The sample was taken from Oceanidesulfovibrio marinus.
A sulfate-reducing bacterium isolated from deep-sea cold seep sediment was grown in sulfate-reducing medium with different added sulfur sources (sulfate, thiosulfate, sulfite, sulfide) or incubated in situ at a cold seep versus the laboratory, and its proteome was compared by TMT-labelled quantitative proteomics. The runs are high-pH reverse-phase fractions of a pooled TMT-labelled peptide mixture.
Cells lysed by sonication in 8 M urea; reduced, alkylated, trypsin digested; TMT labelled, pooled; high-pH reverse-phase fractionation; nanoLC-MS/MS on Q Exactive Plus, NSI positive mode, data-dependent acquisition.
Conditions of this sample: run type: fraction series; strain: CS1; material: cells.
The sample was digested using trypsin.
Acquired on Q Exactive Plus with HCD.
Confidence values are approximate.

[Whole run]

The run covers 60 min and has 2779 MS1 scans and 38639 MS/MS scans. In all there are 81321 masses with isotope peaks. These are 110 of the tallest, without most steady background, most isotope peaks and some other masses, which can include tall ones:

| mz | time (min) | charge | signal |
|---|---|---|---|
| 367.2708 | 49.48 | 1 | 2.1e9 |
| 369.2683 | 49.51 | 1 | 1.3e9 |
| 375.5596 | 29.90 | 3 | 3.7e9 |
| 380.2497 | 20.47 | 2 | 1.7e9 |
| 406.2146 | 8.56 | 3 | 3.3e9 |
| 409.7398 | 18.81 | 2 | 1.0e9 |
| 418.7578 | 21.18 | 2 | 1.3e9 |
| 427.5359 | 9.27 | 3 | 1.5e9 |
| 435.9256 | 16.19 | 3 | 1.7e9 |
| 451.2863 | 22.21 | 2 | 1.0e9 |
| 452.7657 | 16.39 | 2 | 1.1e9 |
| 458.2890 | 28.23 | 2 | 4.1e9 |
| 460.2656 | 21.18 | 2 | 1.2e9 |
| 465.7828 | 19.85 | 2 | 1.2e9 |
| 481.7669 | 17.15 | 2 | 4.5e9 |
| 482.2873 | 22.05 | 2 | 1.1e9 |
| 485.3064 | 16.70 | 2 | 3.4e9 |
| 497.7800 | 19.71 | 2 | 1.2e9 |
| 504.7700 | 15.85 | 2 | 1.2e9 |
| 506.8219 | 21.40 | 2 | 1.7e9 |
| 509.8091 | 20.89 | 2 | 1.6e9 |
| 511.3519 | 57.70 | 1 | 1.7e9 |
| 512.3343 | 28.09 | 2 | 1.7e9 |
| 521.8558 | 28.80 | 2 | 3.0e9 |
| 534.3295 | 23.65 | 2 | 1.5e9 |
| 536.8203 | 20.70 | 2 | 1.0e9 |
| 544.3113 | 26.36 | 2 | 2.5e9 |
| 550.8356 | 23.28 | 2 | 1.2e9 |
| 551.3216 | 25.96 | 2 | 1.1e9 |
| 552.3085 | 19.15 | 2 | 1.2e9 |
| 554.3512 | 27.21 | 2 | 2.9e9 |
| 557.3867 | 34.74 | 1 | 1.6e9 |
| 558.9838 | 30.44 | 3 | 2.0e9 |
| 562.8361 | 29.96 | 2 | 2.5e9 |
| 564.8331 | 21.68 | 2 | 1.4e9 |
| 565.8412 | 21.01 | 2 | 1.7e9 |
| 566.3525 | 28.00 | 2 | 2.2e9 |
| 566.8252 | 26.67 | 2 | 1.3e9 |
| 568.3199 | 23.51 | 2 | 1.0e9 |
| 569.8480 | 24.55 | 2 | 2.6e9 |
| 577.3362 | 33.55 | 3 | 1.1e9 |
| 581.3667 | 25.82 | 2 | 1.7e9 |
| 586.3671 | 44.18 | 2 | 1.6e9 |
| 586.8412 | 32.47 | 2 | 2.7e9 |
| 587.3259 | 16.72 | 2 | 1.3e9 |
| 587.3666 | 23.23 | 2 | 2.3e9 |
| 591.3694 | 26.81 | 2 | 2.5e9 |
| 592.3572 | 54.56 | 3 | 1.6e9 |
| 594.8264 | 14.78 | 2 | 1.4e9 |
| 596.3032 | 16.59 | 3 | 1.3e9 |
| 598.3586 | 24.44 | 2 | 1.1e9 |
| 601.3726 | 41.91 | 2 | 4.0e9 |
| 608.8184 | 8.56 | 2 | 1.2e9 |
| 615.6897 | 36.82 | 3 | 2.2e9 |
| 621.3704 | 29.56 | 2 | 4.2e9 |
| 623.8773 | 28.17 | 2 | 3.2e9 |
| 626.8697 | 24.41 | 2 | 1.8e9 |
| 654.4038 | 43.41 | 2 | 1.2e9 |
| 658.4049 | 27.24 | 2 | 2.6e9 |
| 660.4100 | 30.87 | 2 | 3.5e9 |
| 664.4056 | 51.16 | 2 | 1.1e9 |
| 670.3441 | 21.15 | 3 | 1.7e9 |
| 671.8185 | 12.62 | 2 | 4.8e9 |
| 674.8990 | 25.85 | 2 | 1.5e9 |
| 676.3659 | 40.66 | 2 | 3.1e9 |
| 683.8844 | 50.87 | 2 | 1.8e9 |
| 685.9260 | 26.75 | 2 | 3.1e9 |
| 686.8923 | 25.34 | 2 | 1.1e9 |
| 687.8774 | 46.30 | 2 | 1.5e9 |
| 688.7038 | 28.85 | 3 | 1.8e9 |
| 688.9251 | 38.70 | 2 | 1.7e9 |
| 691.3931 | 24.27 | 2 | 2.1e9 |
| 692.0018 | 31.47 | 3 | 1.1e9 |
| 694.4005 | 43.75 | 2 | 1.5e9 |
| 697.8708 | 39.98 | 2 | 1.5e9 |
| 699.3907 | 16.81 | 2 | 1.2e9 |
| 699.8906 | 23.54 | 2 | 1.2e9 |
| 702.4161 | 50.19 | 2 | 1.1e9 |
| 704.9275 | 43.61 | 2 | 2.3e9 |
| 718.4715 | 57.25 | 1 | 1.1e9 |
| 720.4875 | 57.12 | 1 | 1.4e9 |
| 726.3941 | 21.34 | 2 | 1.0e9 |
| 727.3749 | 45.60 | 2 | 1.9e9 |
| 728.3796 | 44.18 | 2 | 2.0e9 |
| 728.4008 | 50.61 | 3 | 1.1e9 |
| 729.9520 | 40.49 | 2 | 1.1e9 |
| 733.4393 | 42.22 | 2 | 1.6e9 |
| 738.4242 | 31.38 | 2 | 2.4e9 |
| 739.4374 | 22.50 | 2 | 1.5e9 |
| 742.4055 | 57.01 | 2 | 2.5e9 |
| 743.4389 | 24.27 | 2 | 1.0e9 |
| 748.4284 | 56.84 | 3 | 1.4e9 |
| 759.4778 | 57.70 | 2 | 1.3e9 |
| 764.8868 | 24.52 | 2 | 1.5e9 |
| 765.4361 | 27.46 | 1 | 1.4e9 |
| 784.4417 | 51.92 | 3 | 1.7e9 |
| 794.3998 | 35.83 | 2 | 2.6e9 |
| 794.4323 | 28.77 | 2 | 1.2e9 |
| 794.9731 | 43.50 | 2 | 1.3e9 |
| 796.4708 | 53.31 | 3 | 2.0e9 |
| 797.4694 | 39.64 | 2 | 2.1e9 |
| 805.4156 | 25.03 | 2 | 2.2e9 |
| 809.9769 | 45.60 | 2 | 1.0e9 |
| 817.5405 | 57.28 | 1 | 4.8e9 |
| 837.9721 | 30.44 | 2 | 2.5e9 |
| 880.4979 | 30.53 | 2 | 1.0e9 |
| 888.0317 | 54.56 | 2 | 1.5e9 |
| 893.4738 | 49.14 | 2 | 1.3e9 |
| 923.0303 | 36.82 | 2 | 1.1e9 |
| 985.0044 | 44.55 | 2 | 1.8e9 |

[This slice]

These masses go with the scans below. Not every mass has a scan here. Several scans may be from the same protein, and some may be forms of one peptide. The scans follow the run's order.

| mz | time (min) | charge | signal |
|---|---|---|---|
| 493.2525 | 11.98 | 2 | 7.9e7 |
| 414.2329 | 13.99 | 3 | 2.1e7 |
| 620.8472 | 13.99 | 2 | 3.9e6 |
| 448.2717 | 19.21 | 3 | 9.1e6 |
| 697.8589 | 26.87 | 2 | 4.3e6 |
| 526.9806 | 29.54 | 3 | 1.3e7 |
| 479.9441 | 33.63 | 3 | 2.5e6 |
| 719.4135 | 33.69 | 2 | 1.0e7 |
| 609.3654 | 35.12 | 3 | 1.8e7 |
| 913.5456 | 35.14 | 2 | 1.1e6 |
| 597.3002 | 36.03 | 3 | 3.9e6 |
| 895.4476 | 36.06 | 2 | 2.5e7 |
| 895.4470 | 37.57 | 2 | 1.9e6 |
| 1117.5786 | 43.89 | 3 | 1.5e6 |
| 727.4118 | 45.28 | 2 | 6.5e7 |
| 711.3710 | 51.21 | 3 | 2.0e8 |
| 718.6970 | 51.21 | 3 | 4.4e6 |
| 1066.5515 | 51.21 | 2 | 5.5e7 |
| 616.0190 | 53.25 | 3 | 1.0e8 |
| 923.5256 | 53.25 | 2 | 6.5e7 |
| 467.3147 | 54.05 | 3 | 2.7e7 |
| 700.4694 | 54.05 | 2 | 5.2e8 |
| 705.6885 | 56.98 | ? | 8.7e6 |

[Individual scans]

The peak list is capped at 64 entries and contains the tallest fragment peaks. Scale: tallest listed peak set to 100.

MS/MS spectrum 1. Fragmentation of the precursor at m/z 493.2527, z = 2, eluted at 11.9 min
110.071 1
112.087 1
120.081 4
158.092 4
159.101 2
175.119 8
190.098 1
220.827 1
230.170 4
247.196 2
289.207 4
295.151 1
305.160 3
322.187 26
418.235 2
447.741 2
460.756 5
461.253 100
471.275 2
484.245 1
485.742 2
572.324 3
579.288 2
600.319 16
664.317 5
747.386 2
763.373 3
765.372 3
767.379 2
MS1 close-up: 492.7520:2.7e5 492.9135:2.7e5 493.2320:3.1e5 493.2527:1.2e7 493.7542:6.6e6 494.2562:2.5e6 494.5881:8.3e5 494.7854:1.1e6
Hits: no reliable match

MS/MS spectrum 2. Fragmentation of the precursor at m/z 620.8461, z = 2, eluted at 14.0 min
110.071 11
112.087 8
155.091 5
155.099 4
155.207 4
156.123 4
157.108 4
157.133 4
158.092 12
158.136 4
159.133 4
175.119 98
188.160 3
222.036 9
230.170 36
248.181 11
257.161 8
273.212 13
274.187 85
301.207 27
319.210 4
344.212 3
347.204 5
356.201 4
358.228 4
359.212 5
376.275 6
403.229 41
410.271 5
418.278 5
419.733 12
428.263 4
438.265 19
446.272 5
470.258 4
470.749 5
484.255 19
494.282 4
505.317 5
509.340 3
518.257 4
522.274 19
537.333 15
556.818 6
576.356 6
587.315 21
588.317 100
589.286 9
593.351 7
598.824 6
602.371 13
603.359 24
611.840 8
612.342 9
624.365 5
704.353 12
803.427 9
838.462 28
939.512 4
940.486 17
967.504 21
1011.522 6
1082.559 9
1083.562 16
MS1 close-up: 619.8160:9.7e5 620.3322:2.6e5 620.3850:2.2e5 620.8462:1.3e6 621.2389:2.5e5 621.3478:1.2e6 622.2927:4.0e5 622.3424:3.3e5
Hits:
* [TMT6plex]-AHVSVDEVR (0.99)
Annotation:
y1 175.119
y2 274.187
y3 403.229
tag ion 230.170
b6 838.462
b1 301.207
b7 967.504
b7++ 484.255
b2 438.265
y8 940.486
b3 537.333
a1 273.212
y1-NH3 158.092
y6 704.353
b6++ 419.733
immonium H 110.071
y7 803.427
precursor-H2O++ 13C 612.342
precursor-H2O++ 611.840
immonium R-NH3 112.087
y2-NH3 257.161
a2 410.271
y8++ 470.749
b4 624.365
a7 939.512
y1-H2O 157.108
y4 518.257
a3 509.340

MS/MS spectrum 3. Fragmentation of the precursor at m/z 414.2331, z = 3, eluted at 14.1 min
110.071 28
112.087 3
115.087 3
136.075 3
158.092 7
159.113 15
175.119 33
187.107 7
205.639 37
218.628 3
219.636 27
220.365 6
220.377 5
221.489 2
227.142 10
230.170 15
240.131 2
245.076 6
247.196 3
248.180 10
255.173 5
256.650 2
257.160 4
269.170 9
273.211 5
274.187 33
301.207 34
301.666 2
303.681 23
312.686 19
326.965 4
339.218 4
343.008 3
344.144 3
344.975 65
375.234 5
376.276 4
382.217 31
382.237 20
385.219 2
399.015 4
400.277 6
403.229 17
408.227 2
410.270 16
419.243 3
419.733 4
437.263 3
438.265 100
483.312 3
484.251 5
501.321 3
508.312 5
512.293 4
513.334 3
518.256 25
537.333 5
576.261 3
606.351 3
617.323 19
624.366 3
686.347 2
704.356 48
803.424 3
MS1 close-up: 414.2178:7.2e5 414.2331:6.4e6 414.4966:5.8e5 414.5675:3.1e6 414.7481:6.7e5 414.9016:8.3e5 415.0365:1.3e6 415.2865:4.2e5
The same neutral mass as scan 2, in a different charge state and at about the same time. The peaks in common include scan 2's b6++, b7++, y1, y2, y3, y4, y6 and y7.
Hits:
* [TMT6plex]-AHVSVDEVR (0.99)
Annotation:
b2 438.265
y6 704.356
b1 301.207
y2 274.187
y1 175.119
immonium H 110.071
b2++ 219.636
y4 518.256
b4-H2O++ 303.681
y5 617.323
b4++ 312.686
y3 403.229
a2 410.270
tag ion 230.170
internal VS-CO 159.113
b3++ 269.170
internal VS 187.107
y1-NH3 158.092
internal DE 245.076
a1 273.211
b3 537.333
b7++ 484.251
y2-NH3 257.160
b6++ 419.733
y7 803.424
internal VDE 344.144
b4-H2O 606.351
immonium R-NH3 112.087
b4 624.366
y3-H2O 385.219
y6-H2O 686.347
precursor-H2O+++ 408.227

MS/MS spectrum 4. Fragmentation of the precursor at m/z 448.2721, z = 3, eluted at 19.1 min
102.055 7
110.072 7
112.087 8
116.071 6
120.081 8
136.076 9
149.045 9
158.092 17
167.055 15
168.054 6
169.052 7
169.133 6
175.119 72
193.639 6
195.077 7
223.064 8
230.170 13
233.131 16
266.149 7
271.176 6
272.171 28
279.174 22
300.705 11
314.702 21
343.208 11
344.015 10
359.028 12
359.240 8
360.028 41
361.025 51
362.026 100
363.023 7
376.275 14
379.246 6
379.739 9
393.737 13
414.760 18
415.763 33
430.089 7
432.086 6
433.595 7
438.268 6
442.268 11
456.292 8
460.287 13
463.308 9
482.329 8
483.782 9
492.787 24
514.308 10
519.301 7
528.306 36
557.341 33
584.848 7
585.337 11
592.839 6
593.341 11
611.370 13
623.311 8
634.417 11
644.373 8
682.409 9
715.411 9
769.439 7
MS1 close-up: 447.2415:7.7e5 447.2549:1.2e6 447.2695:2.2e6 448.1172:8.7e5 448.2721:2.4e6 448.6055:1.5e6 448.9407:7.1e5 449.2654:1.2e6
Hits:
* [TMT6plex]-RLEASPTALR (0.99)
Annotation:
y1 175.119
b8++ 528.306
y5 557.341
b7++ 492.787
y5++ 279.174
b3++ 314.702
y1-NH3 158.092
b3-NH3 611.370
b5++ 393.737
tag ion 230.170
y4 460.287
b6++ 442.268
y7 715.411
b7-H2O++ 483.782
b4-NH3 682.409
y6 644.373
immonium R-NH3 112.087
b2-NH3 482.329
y3 359.240
immonium E 102.055
b9++ 584.848
b8-H2O++ 519.301
b5-NH3 769.439
b1++ 193.639
y2-NH3 271.176

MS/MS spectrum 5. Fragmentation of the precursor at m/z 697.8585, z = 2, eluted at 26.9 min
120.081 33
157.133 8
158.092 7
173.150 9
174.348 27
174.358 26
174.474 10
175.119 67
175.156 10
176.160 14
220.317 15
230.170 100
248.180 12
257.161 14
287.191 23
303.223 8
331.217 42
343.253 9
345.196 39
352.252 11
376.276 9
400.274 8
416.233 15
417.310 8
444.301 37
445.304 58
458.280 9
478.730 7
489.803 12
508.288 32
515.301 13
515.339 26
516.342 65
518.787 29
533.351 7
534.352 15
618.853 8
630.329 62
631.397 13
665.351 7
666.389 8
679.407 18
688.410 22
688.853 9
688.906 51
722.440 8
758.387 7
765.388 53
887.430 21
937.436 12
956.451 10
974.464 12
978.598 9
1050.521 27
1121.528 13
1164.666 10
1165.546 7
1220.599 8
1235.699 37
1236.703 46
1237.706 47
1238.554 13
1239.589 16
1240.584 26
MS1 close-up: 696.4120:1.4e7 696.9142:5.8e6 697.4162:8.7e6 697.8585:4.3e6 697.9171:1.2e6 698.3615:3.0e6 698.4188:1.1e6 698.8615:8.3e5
Hits:
* [TMT6plex]-DLGDQESFVR (0.99)
Annotation:
tag ion 230.170
y1 175.119
b4 630.329
y6 765.388
b1 345.196
immonium F 120.081
y4 508.288
y9 1050.521
b6 887.430
y2-NH3 257.161
b3 515.301
b8 1121.528
b7 974.464
y8 937.436
b7-H2O 956.451
b2 458.280
precursor-H2O++ 688.853
b9 1220.599
y1-NH3 158.092
b5 758.387

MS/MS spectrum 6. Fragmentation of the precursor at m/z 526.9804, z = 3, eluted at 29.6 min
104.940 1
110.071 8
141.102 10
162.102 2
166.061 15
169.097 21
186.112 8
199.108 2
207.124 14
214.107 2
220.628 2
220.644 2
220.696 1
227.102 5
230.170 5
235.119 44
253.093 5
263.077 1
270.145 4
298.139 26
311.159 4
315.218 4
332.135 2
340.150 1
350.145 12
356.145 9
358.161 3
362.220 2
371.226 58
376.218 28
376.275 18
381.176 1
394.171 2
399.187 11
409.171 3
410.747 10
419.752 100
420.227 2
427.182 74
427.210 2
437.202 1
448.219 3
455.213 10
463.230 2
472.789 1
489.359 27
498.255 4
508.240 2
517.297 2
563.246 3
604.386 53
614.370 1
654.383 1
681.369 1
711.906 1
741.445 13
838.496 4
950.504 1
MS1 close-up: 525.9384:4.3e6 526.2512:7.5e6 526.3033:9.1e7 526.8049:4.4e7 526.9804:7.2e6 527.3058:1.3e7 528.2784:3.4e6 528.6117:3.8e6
Hits:
* [TMT6plex]-YLELSDK[TMT6plex]PR (0.85)
* something else (0.15)
Annotation:
tag ion 230.170
y3++ 315.218
y6++ 472.789
b7++ 654.383
b6 950.504

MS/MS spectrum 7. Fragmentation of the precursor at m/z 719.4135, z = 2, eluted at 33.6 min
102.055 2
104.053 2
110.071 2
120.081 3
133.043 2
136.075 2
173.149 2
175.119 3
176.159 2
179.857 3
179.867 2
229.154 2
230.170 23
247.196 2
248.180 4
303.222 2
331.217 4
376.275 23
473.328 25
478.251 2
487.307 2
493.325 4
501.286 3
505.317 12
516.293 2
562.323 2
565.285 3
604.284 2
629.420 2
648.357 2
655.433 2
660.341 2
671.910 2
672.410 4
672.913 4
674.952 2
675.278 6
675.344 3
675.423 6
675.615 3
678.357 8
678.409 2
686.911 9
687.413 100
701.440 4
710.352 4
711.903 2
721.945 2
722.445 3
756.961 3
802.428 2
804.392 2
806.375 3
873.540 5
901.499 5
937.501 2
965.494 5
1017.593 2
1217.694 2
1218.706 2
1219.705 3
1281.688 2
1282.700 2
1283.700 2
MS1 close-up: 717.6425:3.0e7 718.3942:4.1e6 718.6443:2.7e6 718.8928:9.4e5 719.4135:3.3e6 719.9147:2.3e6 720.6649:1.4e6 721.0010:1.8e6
Hits:
* [TMT6plex]-TM[Oxidation]SPFGVPK[TMT6plex] (0.99)
Annotation:
precursor-CH4SO++ 687.413
y2 473.328
y1 376.275
tag ion 230.170
b7 965.494
b7-CH4SO 901.499
y6 873.540
b1 331.217
immonium F 120.081
b3 565.285
b3-CH4SO 501.286
a1 303.222
immonium M 104.053
y4 629.420
b2 478.251
b6-CH4SO 802.428
a7 937.501

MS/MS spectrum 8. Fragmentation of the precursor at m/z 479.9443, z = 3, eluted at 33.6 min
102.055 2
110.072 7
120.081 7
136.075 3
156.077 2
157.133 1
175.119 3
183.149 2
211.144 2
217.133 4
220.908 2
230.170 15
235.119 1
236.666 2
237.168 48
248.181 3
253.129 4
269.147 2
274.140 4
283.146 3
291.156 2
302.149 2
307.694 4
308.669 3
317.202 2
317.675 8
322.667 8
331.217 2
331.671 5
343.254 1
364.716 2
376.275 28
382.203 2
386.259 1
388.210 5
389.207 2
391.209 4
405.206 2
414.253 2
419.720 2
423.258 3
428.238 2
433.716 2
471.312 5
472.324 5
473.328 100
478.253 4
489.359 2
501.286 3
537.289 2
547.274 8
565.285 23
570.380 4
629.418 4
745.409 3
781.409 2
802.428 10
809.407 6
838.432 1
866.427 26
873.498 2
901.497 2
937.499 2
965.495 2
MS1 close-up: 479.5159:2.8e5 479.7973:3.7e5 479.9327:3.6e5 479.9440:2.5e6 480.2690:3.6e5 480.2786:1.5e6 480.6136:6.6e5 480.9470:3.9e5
The same neutral mass as scan 7, in a different charge state and at about the same time. Shared peaks include scan 7's b1, b2, b3, b7, y1, y2 and y4.
Hits:
* [TMT6plex]-TM[Oxidation]SPFGVPK[TMT6plex] (0.99)
Annotation:
y2 473.328
y2++ 237.168
y1 376.275
b6 866.427
b3 565.285
tag ion 230.170
b6-CH4SO 802.428
b3-H2O 547.274
immonium F 120.081
b5 809.407
b2 478.253
y4 629.418
b3-CH4SO 501.286
b5-CH4SO 745.409
b2-CH4SO 414.253
internal PFG 302.149
b1 331.217
b7-CH4SO 901.497
a3 537.289
b7 965.495
a7 937.499
a5 781.409
a6 838.432

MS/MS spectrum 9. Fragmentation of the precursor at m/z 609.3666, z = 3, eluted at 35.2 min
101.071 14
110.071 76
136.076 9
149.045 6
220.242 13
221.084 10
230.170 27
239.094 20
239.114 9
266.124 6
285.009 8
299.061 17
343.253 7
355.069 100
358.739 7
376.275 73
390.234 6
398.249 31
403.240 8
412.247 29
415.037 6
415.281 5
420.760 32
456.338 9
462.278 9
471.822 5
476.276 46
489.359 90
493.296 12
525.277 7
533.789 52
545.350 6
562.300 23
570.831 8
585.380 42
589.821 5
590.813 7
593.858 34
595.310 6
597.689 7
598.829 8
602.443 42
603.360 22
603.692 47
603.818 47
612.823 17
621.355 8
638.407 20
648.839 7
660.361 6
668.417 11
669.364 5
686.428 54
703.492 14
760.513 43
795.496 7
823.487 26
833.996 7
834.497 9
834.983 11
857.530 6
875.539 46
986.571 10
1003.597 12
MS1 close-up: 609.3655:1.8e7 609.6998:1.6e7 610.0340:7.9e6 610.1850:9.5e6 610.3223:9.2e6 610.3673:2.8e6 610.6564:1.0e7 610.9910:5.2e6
Hits:
* [TMT6plex]-LLETHQDGTILK[TMT6plex] (0.99)
Annotation:
y2 489.359
immonium H 110.071
y1 376.275
b4 686.428
b7++ 533.789
b9-H2O++ 603.818
precursor-NH3+++ 603.692
y6 875.539
b6++ 476.276
y5 760.513
y3 602.443
b3 585.380
b5++ 412.247
tag ion 230.170
b5 823.487
b8++ 562.300
precursor-H2O+++ 603.360
b9++ 612.823
immonium Q 101.071
y4 703.492
y7 1003.597
y7-H2O++ 493.296
b4-H2O 668.417
y7-NH3 986.571
b2 456.338
internal TH 239.114
y8++ 570.831
b5-H2O++ 403.240
y9++ 621.355
b7-NH3++ 525.277
b1 343.253
a5 795.496
y6-H2O 857.530
internal HQ 266.124
b10-H2O++ 660.361
b10++ 669.364

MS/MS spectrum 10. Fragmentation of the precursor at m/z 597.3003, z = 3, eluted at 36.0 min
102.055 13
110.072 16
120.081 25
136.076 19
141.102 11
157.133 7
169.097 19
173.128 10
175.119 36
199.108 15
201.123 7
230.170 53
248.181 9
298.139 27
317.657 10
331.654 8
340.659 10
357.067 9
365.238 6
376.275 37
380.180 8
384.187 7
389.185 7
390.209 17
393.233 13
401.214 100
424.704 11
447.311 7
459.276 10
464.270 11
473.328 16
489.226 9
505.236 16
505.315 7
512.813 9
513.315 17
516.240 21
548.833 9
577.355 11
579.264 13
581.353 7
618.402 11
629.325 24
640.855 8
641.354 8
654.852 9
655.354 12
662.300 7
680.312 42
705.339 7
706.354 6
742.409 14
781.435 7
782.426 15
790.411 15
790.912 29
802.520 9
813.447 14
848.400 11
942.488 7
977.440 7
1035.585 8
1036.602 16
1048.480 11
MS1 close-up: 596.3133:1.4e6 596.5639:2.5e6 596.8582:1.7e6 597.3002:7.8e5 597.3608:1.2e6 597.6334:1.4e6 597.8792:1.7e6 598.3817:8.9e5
Hits:
* [TMT6plex]-SM[Oxidation]DTPAEALLDPER (0.99)
Annotation:
y3 401.214
tag ion 230.170
b4 680.312
y1 175.119
internal PAE 298.139
y5 629.325
y4 516.240
y6 742.409
y7 813.447
immonium E 102.055
b3 579.264
b6 848.400
b8 1048.480
b4-H2O 662.300
b7 977.440
y8 942.488
y3-NH3 384.187

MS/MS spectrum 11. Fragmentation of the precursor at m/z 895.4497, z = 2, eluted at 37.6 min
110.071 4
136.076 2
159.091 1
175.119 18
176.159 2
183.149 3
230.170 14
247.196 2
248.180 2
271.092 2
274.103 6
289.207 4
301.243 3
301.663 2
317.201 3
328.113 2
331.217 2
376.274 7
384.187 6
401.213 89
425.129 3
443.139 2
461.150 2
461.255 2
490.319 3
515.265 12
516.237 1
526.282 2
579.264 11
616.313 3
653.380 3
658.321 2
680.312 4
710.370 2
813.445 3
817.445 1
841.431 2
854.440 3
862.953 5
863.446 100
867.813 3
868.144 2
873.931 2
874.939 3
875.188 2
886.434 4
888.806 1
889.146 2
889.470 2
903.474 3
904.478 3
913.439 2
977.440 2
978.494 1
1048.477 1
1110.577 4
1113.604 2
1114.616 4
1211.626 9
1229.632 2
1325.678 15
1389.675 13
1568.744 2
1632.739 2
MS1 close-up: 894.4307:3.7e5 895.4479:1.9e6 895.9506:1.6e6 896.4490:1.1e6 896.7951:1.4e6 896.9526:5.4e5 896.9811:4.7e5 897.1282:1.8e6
Same neutral mass as scan 10, in a different charge state, but 2 min later. Shared peaks include scan 10's b3, b4, b7, b8, y1, y3, y4 and y7.
Hits:
* [TMT6plex]-SM[Oxidation]DTPAEALLDPER (0.99)
Annotation:
precursor-CH4SO++ 863.446
y3 401.213
y1 175.119
b11-CH4SO 1325.678
tag ion 230.170
b11 1389.675
b3-CH4SO 515.265
b3 579.264
y11 1211.626
y3-NH3 384.187
y10 1110.577
precursor-H2O++ 886.434
b4 680.312
a1 289.207
y7 813.445
b1 317.201
b4-CH4SO 616.313
b7 977.440
b7-CH4SO 913.439
b8 1048.477
y4 516.237

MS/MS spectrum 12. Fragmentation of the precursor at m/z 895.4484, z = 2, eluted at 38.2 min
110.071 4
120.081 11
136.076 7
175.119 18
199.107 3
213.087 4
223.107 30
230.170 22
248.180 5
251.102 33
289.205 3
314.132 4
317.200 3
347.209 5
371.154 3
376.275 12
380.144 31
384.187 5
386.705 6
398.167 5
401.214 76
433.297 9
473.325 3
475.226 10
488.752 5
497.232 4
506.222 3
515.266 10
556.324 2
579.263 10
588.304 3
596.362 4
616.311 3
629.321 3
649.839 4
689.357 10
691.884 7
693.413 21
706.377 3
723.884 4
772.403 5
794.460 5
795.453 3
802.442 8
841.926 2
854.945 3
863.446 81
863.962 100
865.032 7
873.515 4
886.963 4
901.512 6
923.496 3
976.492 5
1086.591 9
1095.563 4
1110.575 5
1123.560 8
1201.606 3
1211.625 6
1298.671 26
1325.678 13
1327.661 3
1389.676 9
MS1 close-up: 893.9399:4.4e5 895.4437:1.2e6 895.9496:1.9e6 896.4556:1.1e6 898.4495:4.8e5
Same precursor as scan 11. The peaks in common include scan 11's b1, b3, b11, y1, y3, y10 and y11.
Hits:
* [TMT6plex]-SM[Oxidation]DTPAEALLDPER (0.90)
Annotation:
precursor-CH4SO++ 863.446
y3 401.214
tag ion 230.170
y1 175.119
b11-CH4SO 1325.678
b3 579.263
b3-CH4SO 515.266
b11 1389.676
y11 1211.625
y10 1110.575
y3-NH3 384.187
a1 289.205
b1 317.200
y5 629.321
b4-CH4SO 616.311

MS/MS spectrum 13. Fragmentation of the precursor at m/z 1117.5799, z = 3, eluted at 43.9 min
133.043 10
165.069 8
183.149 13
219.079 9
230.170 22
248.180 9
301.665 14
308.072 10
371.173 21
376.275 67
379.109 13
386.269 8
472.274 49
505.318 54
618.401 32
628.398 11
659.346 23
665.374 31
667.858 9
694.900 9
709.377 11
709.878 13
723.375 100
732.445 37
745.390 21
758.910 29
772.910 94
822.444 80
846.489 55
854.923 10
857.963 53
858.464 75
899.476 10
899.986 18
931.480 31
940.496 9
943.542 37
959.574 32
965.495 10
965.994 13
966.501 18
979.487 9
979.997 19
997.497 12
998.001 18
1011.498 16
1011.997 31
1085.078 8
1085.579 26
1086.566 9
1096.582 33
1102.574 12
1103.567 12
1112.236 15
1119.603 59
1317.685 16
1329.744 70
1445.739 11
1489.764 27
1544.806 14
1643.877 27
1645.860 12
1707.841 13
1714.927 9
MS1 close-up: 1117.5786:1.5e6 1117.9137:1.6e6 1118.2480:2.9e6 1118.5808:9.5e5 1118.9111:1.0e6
Hits:
* [TMT6plex]-RLESLDSTGEQVVAM[Oxidation]C[Carbamidomethyl]PIC[Carbamidomethyl]LNNLEK[TMT6plex] (0.99)
Annotation:
b11++ 723.375
b12++ 772.910
b13++ 822.444
b14++ 13C 858.464
y9 1329.744
y1 376.275
y7 1119.603
y5 846.489
y2 505.318
b14++ 857.963
b6++ 472.274
y4 732.445
b6 943.542
y6 959.574
y3 618.401
y9++ 665.374
b16++ 13C 1011.997
b15++ 931.480
b13 1643.877
y10 1489.764
b10++ 659.346
tag ion 230.170
internal C[Carbamidomethyl]PI 371.173
y10++ 745.390
b16++ 1011.498
b10 1317.685
b12 1544.806
internal AM[Oxidation]C[Carbamidomethyl] 379.109
y12 1707.841
y7-NH3 1102.574
b3 628.398
b11 1445.739
internal M[Oxidation]C[Carbamidomethyl] 308.072
immonium C(cam) 133.043
b14 1714.927
internal AM[Oxidation] 219.079
b1 386.269

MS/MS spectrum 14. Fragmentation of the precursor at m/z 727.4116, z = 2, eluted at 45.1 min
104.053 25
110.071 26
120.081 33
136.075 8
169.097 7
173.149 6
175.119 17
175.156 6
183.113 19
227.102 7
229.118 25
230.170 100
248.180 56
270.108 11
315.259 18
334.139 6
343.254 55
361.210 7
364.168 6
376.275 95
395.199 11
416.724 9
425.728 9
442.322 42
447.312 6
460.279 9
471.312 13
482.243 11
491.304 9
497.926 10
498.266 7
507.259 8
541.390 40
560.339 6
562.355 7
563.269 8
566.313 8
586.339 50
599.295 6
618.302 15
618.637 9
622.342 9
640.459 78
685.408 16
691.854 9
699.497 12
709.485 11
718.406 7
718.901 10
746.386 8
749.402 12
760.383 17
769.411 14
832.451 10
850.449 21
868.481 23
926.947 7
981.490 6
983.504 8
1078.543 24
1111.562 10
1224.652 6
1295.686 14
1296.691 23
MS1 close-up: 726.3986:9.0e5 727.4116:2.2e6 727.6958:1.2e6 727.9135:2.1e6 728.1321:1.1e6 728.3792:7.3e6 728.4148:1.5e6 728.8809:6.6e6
Hits:
* [TMT6plex]-LQDVFMDK[TMT6plex] (0.99)
Annotation:
tag ion 230.170
y1 376.275
b1 343.254
b3 586.339
immonium F 120.081
immonium M 104.053
b7 1078.543
y5 868.481
a1 315.259
b4 685.408
y4 769.411
b2 471.312
precursor-NH3++ 718.901
y7 1111.562
y3 622.342
y2 491.304
y6 983.504
precursor-H2O++ 718.406

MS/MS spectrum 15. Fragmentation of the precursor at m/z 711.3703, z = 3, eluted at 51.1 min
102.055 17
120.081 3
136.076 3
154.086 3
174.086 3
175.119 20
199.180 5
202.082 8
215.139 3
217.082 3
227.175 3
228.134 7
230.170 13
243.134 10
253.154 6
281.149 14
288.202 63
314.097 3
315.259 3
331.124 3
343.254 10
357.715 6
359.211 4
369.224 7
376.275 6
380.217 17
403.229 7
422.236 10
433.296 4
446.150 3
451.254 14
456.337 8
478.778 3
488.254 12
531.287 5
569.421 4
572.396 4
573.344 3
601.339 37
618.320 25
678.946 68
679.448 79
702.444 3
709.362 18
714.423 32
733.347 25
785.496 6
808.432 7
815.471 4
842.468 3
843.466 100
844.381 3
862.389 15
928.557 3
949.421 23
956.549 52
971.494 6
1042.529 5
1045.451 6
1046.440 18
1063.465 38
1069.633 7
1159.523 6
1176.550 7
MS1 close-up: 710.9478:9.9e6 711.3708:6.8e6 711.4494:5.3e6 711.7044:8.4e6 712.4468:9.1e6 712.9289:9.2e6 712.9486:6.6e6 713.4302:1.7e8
Hits:
* [TMT6plex]-EEILELLNSEDSQDIR (0.99)
Annotation:
b5 843.466
y2 288.202
b6 956.549
y9 1063.465
b3 601.339
b4 714.423
y5 618.320
y6 733.347
y8 949.421
y1 175.119
y9-NH3 1046.440
immonium E 102.055
y7 862.389
tag ion 230.170
b2 488.254
internal EI 243.134
internal NS 202.082
internal LN 228.134
b7 1069.633
y10 1176.550
y3 403.229
y10-NH3 1159.523
y9-H2O 1045.451
internal IL-CO 199.180
y4 531.287
a5 815.471
b1 359.211
internal SE 217.082
internal IL 227.175
a3 573.344
y7-H2O 844.381
internal NS-CO 174.086
internal NSED 446.150
internal EI-CO 215.139
a6 928.557
internal NSE 331.124

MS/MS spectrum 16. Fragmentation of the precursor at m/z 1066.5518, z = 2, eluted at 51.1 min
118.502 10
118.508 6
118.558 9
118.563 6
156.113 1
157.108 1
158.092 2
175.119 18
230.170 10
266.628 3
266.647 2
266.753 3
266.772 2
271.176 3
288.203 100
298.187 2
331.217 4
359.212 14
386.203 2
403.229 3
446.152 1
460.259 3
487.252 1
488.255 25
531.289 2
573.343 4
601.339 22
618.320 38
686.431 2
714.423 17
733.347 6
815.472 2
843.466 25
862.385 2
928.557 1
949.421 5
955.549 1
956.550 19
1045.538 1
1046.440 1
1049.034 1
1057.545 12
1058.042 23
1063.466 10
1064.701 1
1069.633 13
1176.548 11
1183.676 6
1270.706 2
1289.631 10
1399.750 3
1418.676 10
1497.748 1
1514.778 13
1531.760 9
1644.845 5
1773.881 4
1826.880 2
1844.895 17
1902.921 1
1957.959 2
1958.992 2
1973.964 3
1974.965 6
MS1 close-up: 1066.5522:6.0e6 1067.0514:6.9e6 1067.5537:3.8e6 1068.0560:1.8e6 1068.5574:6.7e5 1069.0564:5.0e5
Same neutral mass as scan 15, in a different charge state and at about the same time. Recurring here: that scan's y3, y4, y5, y6, y7, y8, y9 and y10.
Hits:
* [TMT6plex]-EEILELLNSEDSQDIR (0.99)
Annotation:
y2 288.203
y5 618.320
b5 843.466
b2 488.255
precursor-NH3++ 1058.042
b3 601.339
b6 956.550
y1 175.119
b4 714.423
b14 1844.895
b1 359.212
b7 1069.633
b11 1514.778
precursor-H2O++ 1057.545
y10 1176.548
y9 1063.466
y12 1418.676
y11 1289.631
tag ion 230.170
y13 1531.760
y6 733.347
b8 1183.676
y8 949.421
y14 1644.845
a1 331.217
a3 573.343
y15 1773.881
a2 460.259
y2-NH3 271.176
y3 403.229
b10 1399.750
a5 815.472
b9 1270.706
y3-NH3 386.203
y1-NH3 158.092
y4 531.289
a4 686.431
y7 862.385
b14-H2O 1826.880
y9-NH3 1046.440
y1-H2O 157.108
b11-NH3 1497.748
a6 928.557
internal NSED 446.152

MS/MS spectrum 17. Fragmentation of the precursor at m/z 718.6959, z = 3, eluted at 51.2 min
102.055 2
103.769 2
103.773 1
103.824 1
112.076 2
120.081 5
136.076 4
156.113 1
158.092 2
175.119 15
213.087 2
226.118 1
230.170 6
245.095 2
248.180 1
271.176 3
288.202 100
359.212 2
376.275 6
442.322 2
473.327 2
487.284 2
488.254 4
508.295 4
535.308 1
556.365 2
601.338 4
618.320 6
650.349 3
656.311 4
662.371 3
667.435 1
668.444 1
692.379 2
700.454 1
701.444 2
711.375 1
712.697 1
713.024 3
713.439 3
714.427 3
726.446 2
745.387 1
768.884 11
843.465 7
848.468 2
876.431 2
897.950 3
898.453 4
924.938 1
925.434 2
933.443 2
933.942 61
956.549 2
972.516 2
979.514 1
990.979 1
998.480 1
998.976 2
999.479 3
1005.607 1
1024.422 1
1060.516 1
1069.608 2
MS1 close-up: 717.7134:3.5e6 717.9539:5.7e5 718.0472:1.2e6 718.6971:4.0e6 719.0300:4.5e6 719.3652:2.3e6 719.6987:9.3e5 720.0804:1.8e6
Compared with scan 15, this peptide measures about 21.98 Da heavier. Recurring here: scan 15's b2, b3, b4, b5, b6, y1, y2 and y5.
Hits:
* [TMT6plex]-EEILELLNSEDSQDIR, carrying a sodium ion in place of a proton (+21.982 Da) at an undetermined site (0.90)
Annotation:
y2 288.202
y1 175.119
b5 843.465
tag ion 230.170
y5 618.320
b2 488.254
b3 601.338
y11++ 656.311
precursor-NH3+++ 713.024
y2-NH3 271.176
b4 714.427
immonium E 102.055
b6 956.549
b1 359.212
y1-NH3 158.092
precursor-H2O+++ 712.697

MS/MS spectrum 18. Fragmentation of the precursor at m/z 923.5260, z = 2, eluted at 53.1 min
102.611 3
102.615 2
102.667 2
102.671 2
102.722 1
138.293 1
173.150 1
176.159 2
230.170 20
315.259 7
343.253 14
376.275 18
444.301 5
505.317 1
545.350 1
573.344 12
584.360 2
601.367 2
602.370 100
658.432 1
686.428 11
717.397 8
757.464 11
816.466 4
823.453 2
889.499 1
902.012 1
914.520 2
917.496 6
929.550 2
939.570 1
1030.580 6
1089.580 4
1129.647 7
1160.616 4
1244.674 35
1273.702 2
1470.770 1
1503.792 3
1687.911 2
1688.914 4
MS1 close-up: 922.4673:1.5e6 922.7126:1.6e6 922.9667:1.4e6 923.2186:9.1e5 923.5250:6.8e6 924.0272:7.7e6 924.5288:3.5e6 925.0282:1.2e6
Hits:
* [TMT6plex]-ITELAC[Carbamidomethyl]LVDPEK[TMT6plex] (0.99)
Annotation:
y3 602.370
b9 1244.674
tag ion 230.170
y1 376.275
b1 343.253
b3 573.344
b5 757.464
b4 686.428
y4 717.397
a1 315.259
b8 1129.647
b6 917.496
b7 1030.580
b2 444.301
y8 1160.616
y5 816.466
y7 1089.580
y11 1503.792
precursor-H2O++ 914.520
y6 929.550
y9 1273.702
y3-H2O 584.360
a3 545.350
y2 505.317
a6 889.499
a4 658.432
b11 1470.770

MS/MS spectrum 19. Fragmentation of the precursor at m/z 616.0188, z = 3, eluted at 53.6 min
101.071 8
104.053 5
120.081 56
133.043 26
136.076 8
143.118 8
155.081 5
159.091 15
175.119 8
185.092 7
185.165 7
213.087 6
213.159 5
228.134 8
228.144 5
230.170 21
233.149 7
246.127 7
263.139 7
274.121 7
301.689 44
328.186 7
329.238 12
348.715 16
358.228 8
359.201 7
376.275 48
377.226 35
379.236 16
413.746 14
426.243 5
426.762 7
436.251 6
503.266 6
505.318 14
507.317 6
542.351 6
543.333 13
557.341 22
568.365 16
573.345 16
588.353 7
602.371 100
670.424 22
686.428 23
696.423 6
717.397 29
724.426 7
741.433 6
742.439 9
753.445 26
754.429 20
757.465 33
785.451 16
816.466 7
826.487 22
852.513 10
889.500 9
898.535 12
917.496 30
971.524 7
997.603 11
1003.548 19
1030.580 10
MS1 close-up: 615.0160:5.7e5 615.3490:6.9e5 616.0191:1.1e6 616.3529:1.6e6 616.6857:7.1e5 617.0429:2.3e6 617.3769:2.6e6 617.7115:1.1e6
The same neutral mass as scan 18, in a different charge state and at about the same time. Shared peaks include scan 18's b5, b6, b7, y1, y2, y3, y4 and y5.
Hits:
* [TMT6plex]-ITELAC[Carbamidomethyl]LVDPEK[TMT6plex] (0.99)
Annotation:
y3 602.371
y1 376.275
y3++ 301.689
b5 757.465
b6 917.496
y4 717.397
immonium C(cam) 133.043
b4 686.428
tag ion 230.170
b3 573.345
y2 505.318
b7 1030.580
a6 889.500
y4++ 359.201
internal LVD 328.186
y5 816.466

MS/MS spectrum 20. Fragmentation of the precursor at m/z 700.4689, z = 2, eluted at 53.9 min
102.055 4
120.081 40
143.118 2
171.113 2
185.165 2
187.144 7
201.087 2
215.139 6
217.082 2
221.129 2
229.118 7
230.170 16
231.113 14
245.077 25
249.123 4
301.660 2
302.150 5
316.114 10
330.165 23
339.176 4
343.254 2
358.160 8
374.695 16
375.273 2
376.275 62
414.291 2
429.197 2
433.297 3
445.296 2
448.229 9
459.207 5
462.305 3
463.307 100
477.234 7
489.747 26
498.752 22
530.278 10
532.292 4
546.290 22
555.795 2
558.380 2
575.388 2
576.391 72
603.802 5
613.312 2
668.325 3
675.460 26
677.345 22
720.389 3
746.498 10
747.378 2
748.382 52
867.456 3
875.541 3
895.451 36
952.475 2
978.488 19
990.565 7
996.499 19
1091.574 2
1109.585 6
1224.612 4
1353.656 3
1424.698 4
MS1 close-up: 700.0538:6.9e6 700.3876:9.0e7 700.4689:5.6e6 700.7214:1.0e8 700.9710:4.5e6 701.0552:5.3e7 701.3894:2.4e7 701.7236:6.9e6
Hits:
* [TMT6plex]-LAVVEILGK[TMT6plex] (0.90)
Annotation:
y1 376.275
tag ion 230.170
immonium E 102.055
y2 433.297
b1 343.254
b2 414.291
Probably co-isolated: [TMT6plex]-GENFAFTIDEAVLSK[TMT6plex] (3+), giving y2 463.307, b3 530.278, y3 576.391, y4 675.460, b4 677.345, y5 746.498, b5 748.382, y6 875.541, b6 895.451, y7 990.565, b7 996.499, b8 1109.585, b9 1224.612, b10 1353.656, b11 1424.698

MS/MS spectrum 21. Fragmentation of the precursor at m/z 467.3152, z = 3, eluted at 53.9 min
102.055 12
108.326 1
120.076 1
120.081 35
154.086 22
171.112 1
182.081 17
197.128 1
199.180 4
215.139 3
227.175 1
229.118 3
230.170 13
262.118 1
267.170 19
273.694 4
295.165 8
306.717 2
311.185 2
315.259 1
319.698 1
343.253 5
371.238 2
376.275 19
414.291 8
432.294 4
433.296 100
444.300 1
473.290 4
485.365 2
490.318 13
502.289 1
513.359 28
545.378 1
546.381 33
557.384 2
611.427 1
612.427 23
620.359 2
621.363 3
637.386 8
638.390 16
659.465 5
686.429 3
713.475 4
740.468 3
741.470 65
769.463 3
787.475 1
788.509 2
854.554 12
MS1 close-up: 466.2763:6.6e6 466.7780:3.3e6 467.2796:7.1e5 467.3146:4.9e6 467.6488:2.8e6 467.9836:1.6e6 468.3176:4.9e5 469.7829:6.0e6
The same neutral mass as scan 20, in a different charge state and at about the same time. The peaks in common include that scan's b1, b2, y1 and y2.
Hits:
* [TMT6plex]-LAVVEILGK[TMT6plex] (0.99)
Annotation:
y2 433.296
b5 741.470
y3 546.381
b3 513.359
b4 612.427
y1 376.275
tag ion 230.170
immonium E 102.055
b6 854.554
b2 414.291
y4 659.465
b1 343.253
y3++ 273.694
internal IL-CO 199.180
a5 713.475
internal VE 229.118
a3 485.365
y5 788.509
internal IL 227.175
internal AV 171.112
a1 315.259

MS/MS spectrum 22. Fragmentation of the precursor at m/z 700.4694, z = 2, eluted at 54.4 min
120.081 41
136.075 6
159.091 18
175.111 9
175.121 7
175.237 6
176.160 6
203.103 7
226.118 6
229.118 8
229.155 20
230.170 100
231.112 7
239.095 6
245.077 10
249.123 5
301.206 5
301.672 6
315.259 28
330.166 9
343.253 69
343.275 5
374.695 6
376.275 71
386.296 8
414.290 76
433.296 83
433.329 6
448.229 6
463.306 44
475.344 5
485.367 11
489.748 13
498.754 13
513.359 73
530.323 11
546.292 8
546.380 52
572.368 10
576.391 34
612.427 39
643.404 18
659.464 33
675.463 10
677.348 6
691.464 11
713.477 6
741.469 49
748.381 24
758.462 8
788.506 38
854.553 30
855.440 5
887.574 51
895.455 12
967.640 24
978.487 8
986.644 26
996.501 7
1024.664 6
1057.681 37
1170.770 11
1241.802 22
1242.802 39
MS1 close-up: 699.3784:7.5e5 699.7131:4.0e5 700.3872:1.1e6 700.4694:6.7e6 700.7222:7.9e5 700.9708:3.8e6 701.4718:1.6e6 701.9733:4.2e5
Same neutral mass as scan 21, at another charge and at about the same time. The peaks in common include scan 21's b4, b5, b6, y1, y2, y3, y4 and y5.
Hits:
* [TMT6plex]-LAVVEILGK[TMT6plex] (0.99)
Annotation:
tag ion 230.170
y2 433.296
b2 414.290
b3 513.359
y1 376.275
b1 343.253
y3 546.380
y6 887.574
b5 741.469
b4 612.427
y5 788.506
y8 1057.681
y4 659.464
b6 854.553
a1 315.259
y7 986.644
b7 967.640
a3 485.367
precursor-H2O++ 691.464
a2 386.296
internal VE 229.118
b8 1024.664
a5 713.477
Probably co-isolated: [TMT6plex]-GENFAFTIDEAVLSK[TMT6plex] (3+), giving y2 463.306, y3 576.391, y4 675.463, b4 677.348, b5 748.381, b6 895.455, b7 996.501

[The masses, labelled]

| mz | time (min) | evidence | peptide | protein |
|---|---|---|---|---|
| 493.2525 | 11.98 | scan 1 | no label | - |
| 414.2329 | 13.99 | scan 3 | [TMT6plex]-AHVSVDEVR | DNA-binding protein (A0A6P1Z9X6) |
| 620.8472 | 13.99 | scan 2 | [TMT6plex]-AHVSVDEVR | DNA-binding protein (A0A6P1Z9X6) |
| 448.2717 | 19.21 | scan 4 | [TMT6plex]-RLEASPTALR | HEAT repeat domain-containing protein (A0A6P1ZFV3) |
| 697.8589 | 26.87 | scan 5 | [TMT6plex]-DLGDQESFVR | (Fe-S)-binding protein (A0ABX6NAZ3) |
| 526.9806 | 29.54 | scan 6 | [TMT6plex]-YLELSDK[TMT6plex]PR | (Fe-S)-binding protein (A0ABX6NAZ3) |
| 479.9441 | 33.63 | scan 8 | [TMT6plex]-TM[Oxidation]SPFGVPK[TMT6plex] | (Fe-S)-binding protein (A0ABX6NAZ3) |
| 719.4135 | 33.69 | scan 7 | [TMT6plex]-TM[Oxidation]SPFGVPK[TMT6plex] | (Fe-S)-binding protein (A0ABX6NAZ3) |
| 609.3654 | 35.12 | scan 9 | [TMT6plex]-LLETHQDGTILK[TMT6plex] | HEAT repeat domain-containing protein (A0A6P1ZFV3) |
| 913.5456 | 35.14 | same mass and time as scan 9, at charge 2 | [TMT6plex]-LLETHQDGTILK[TMT6plex] | HEAT repeat domain-containing protein (A0A6P1ZFV3) |
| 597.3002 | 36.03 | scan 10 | [TMT6plex]-SM[Oxidation]DTPAEALLDPER | Gamma-glutamyltransferase family protein (A0ABX6NM64) |
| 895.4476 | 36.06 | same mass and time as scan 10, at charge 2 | [TMT6plex]-SM[Oxidation]DTPAEALLDPER | Gamma-glutamyltransferase family protein (A0ABX6NM64) |
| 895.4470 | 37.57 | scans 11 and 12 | [TMT6plex]-SM[Oxidation]DTPAEALLDPER | Gamma-glutamyltransferase family protein (A0ABX6NM64) |
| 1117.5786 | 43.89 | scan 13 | [TMT6plex]-RLESLDSTGEQVVAM[Oxidation]C[Carbamidomethyl]PIC[Carbamidomethyl]LNNLEK[TMT6plex] | (Fe-S)-binding protein (A0ABX6NAZ3) |
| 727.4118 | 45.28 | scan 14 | [TMT6plex]-LQDVFMDK[TMT6plex] | HEAT repeat domain-containing protein (A0A6P1ZFV3) |
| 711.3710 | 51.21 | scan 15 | [TMT6plex]-EEILELLNSEDSQDIR | HEAT repeat domain-containing protein (A0A6P1ZFV3) |
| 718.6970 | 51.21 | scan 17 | [TMT6plex]-EEILELLNSEDSQDIR with a sodium ion in place of a proton (+21.982 Da); the site is not settled | HEAT repeat domain-containing protein (A0A6P1ZFV3) |
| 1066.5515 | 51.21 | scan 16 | [TMT6plex]-EEILELLNSEDSQDIR | HEAT repeat domain-containing protein (A0A6P1ZFV3) |
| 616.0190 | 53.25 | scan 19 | [TMT6plex]-ITELAC[Carbamidomethyl]LVDPEK[TMT6plex] | Gamma-glutamyltransferase family protein (A0ABX6NM64) |
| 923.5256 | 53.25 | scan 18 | [TMT6plex]-ITELAC[Carbamidomethyl]LVDPEK[TMT6plex] | Gamma-glutamyltransferase family protein (A0ABX6NM64) |
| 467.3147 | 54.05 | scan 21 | [TMT6plex]-LAVVEILGK[TMT6plex] | HEAT repeat domain-containing protein (A0A6P1ZFV3) |
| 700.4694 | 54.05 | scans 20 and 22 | [TMT6plex]-LAVVEILGK[TMT6plex] | HEAT repeat domain-containing protein (A0A6P1ZFV3) |
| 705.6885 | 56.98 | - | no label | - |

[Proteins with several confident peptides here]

- Scans 4, 9, 14, 15, 16, 17, 20, 21 and 22: 5 peptides of HEAT repeat domain-containing protein (DQK91_12870, A0A6P1ZFV3). These scans cover residues 5-20, 226-235, 360-367, 394-405 and 532-540 of its 639 residues.
- Scans 5, 6, 7, 8 and 13: 4 peptides of (Fe-S)-binding protein (E8L03_01895, A0ABX6NAZ3). These scans cover residues 18-26, 138-147, 218-226 and 268-292 of its 308 residues.
- Scans 10, 11, 12, 18 and 19: 2 peptides of Gamma-glutamyltransferase family protein (E8L03_02690, A0ABX6NM64). These scans cover residues 324-349 of its 555 residues.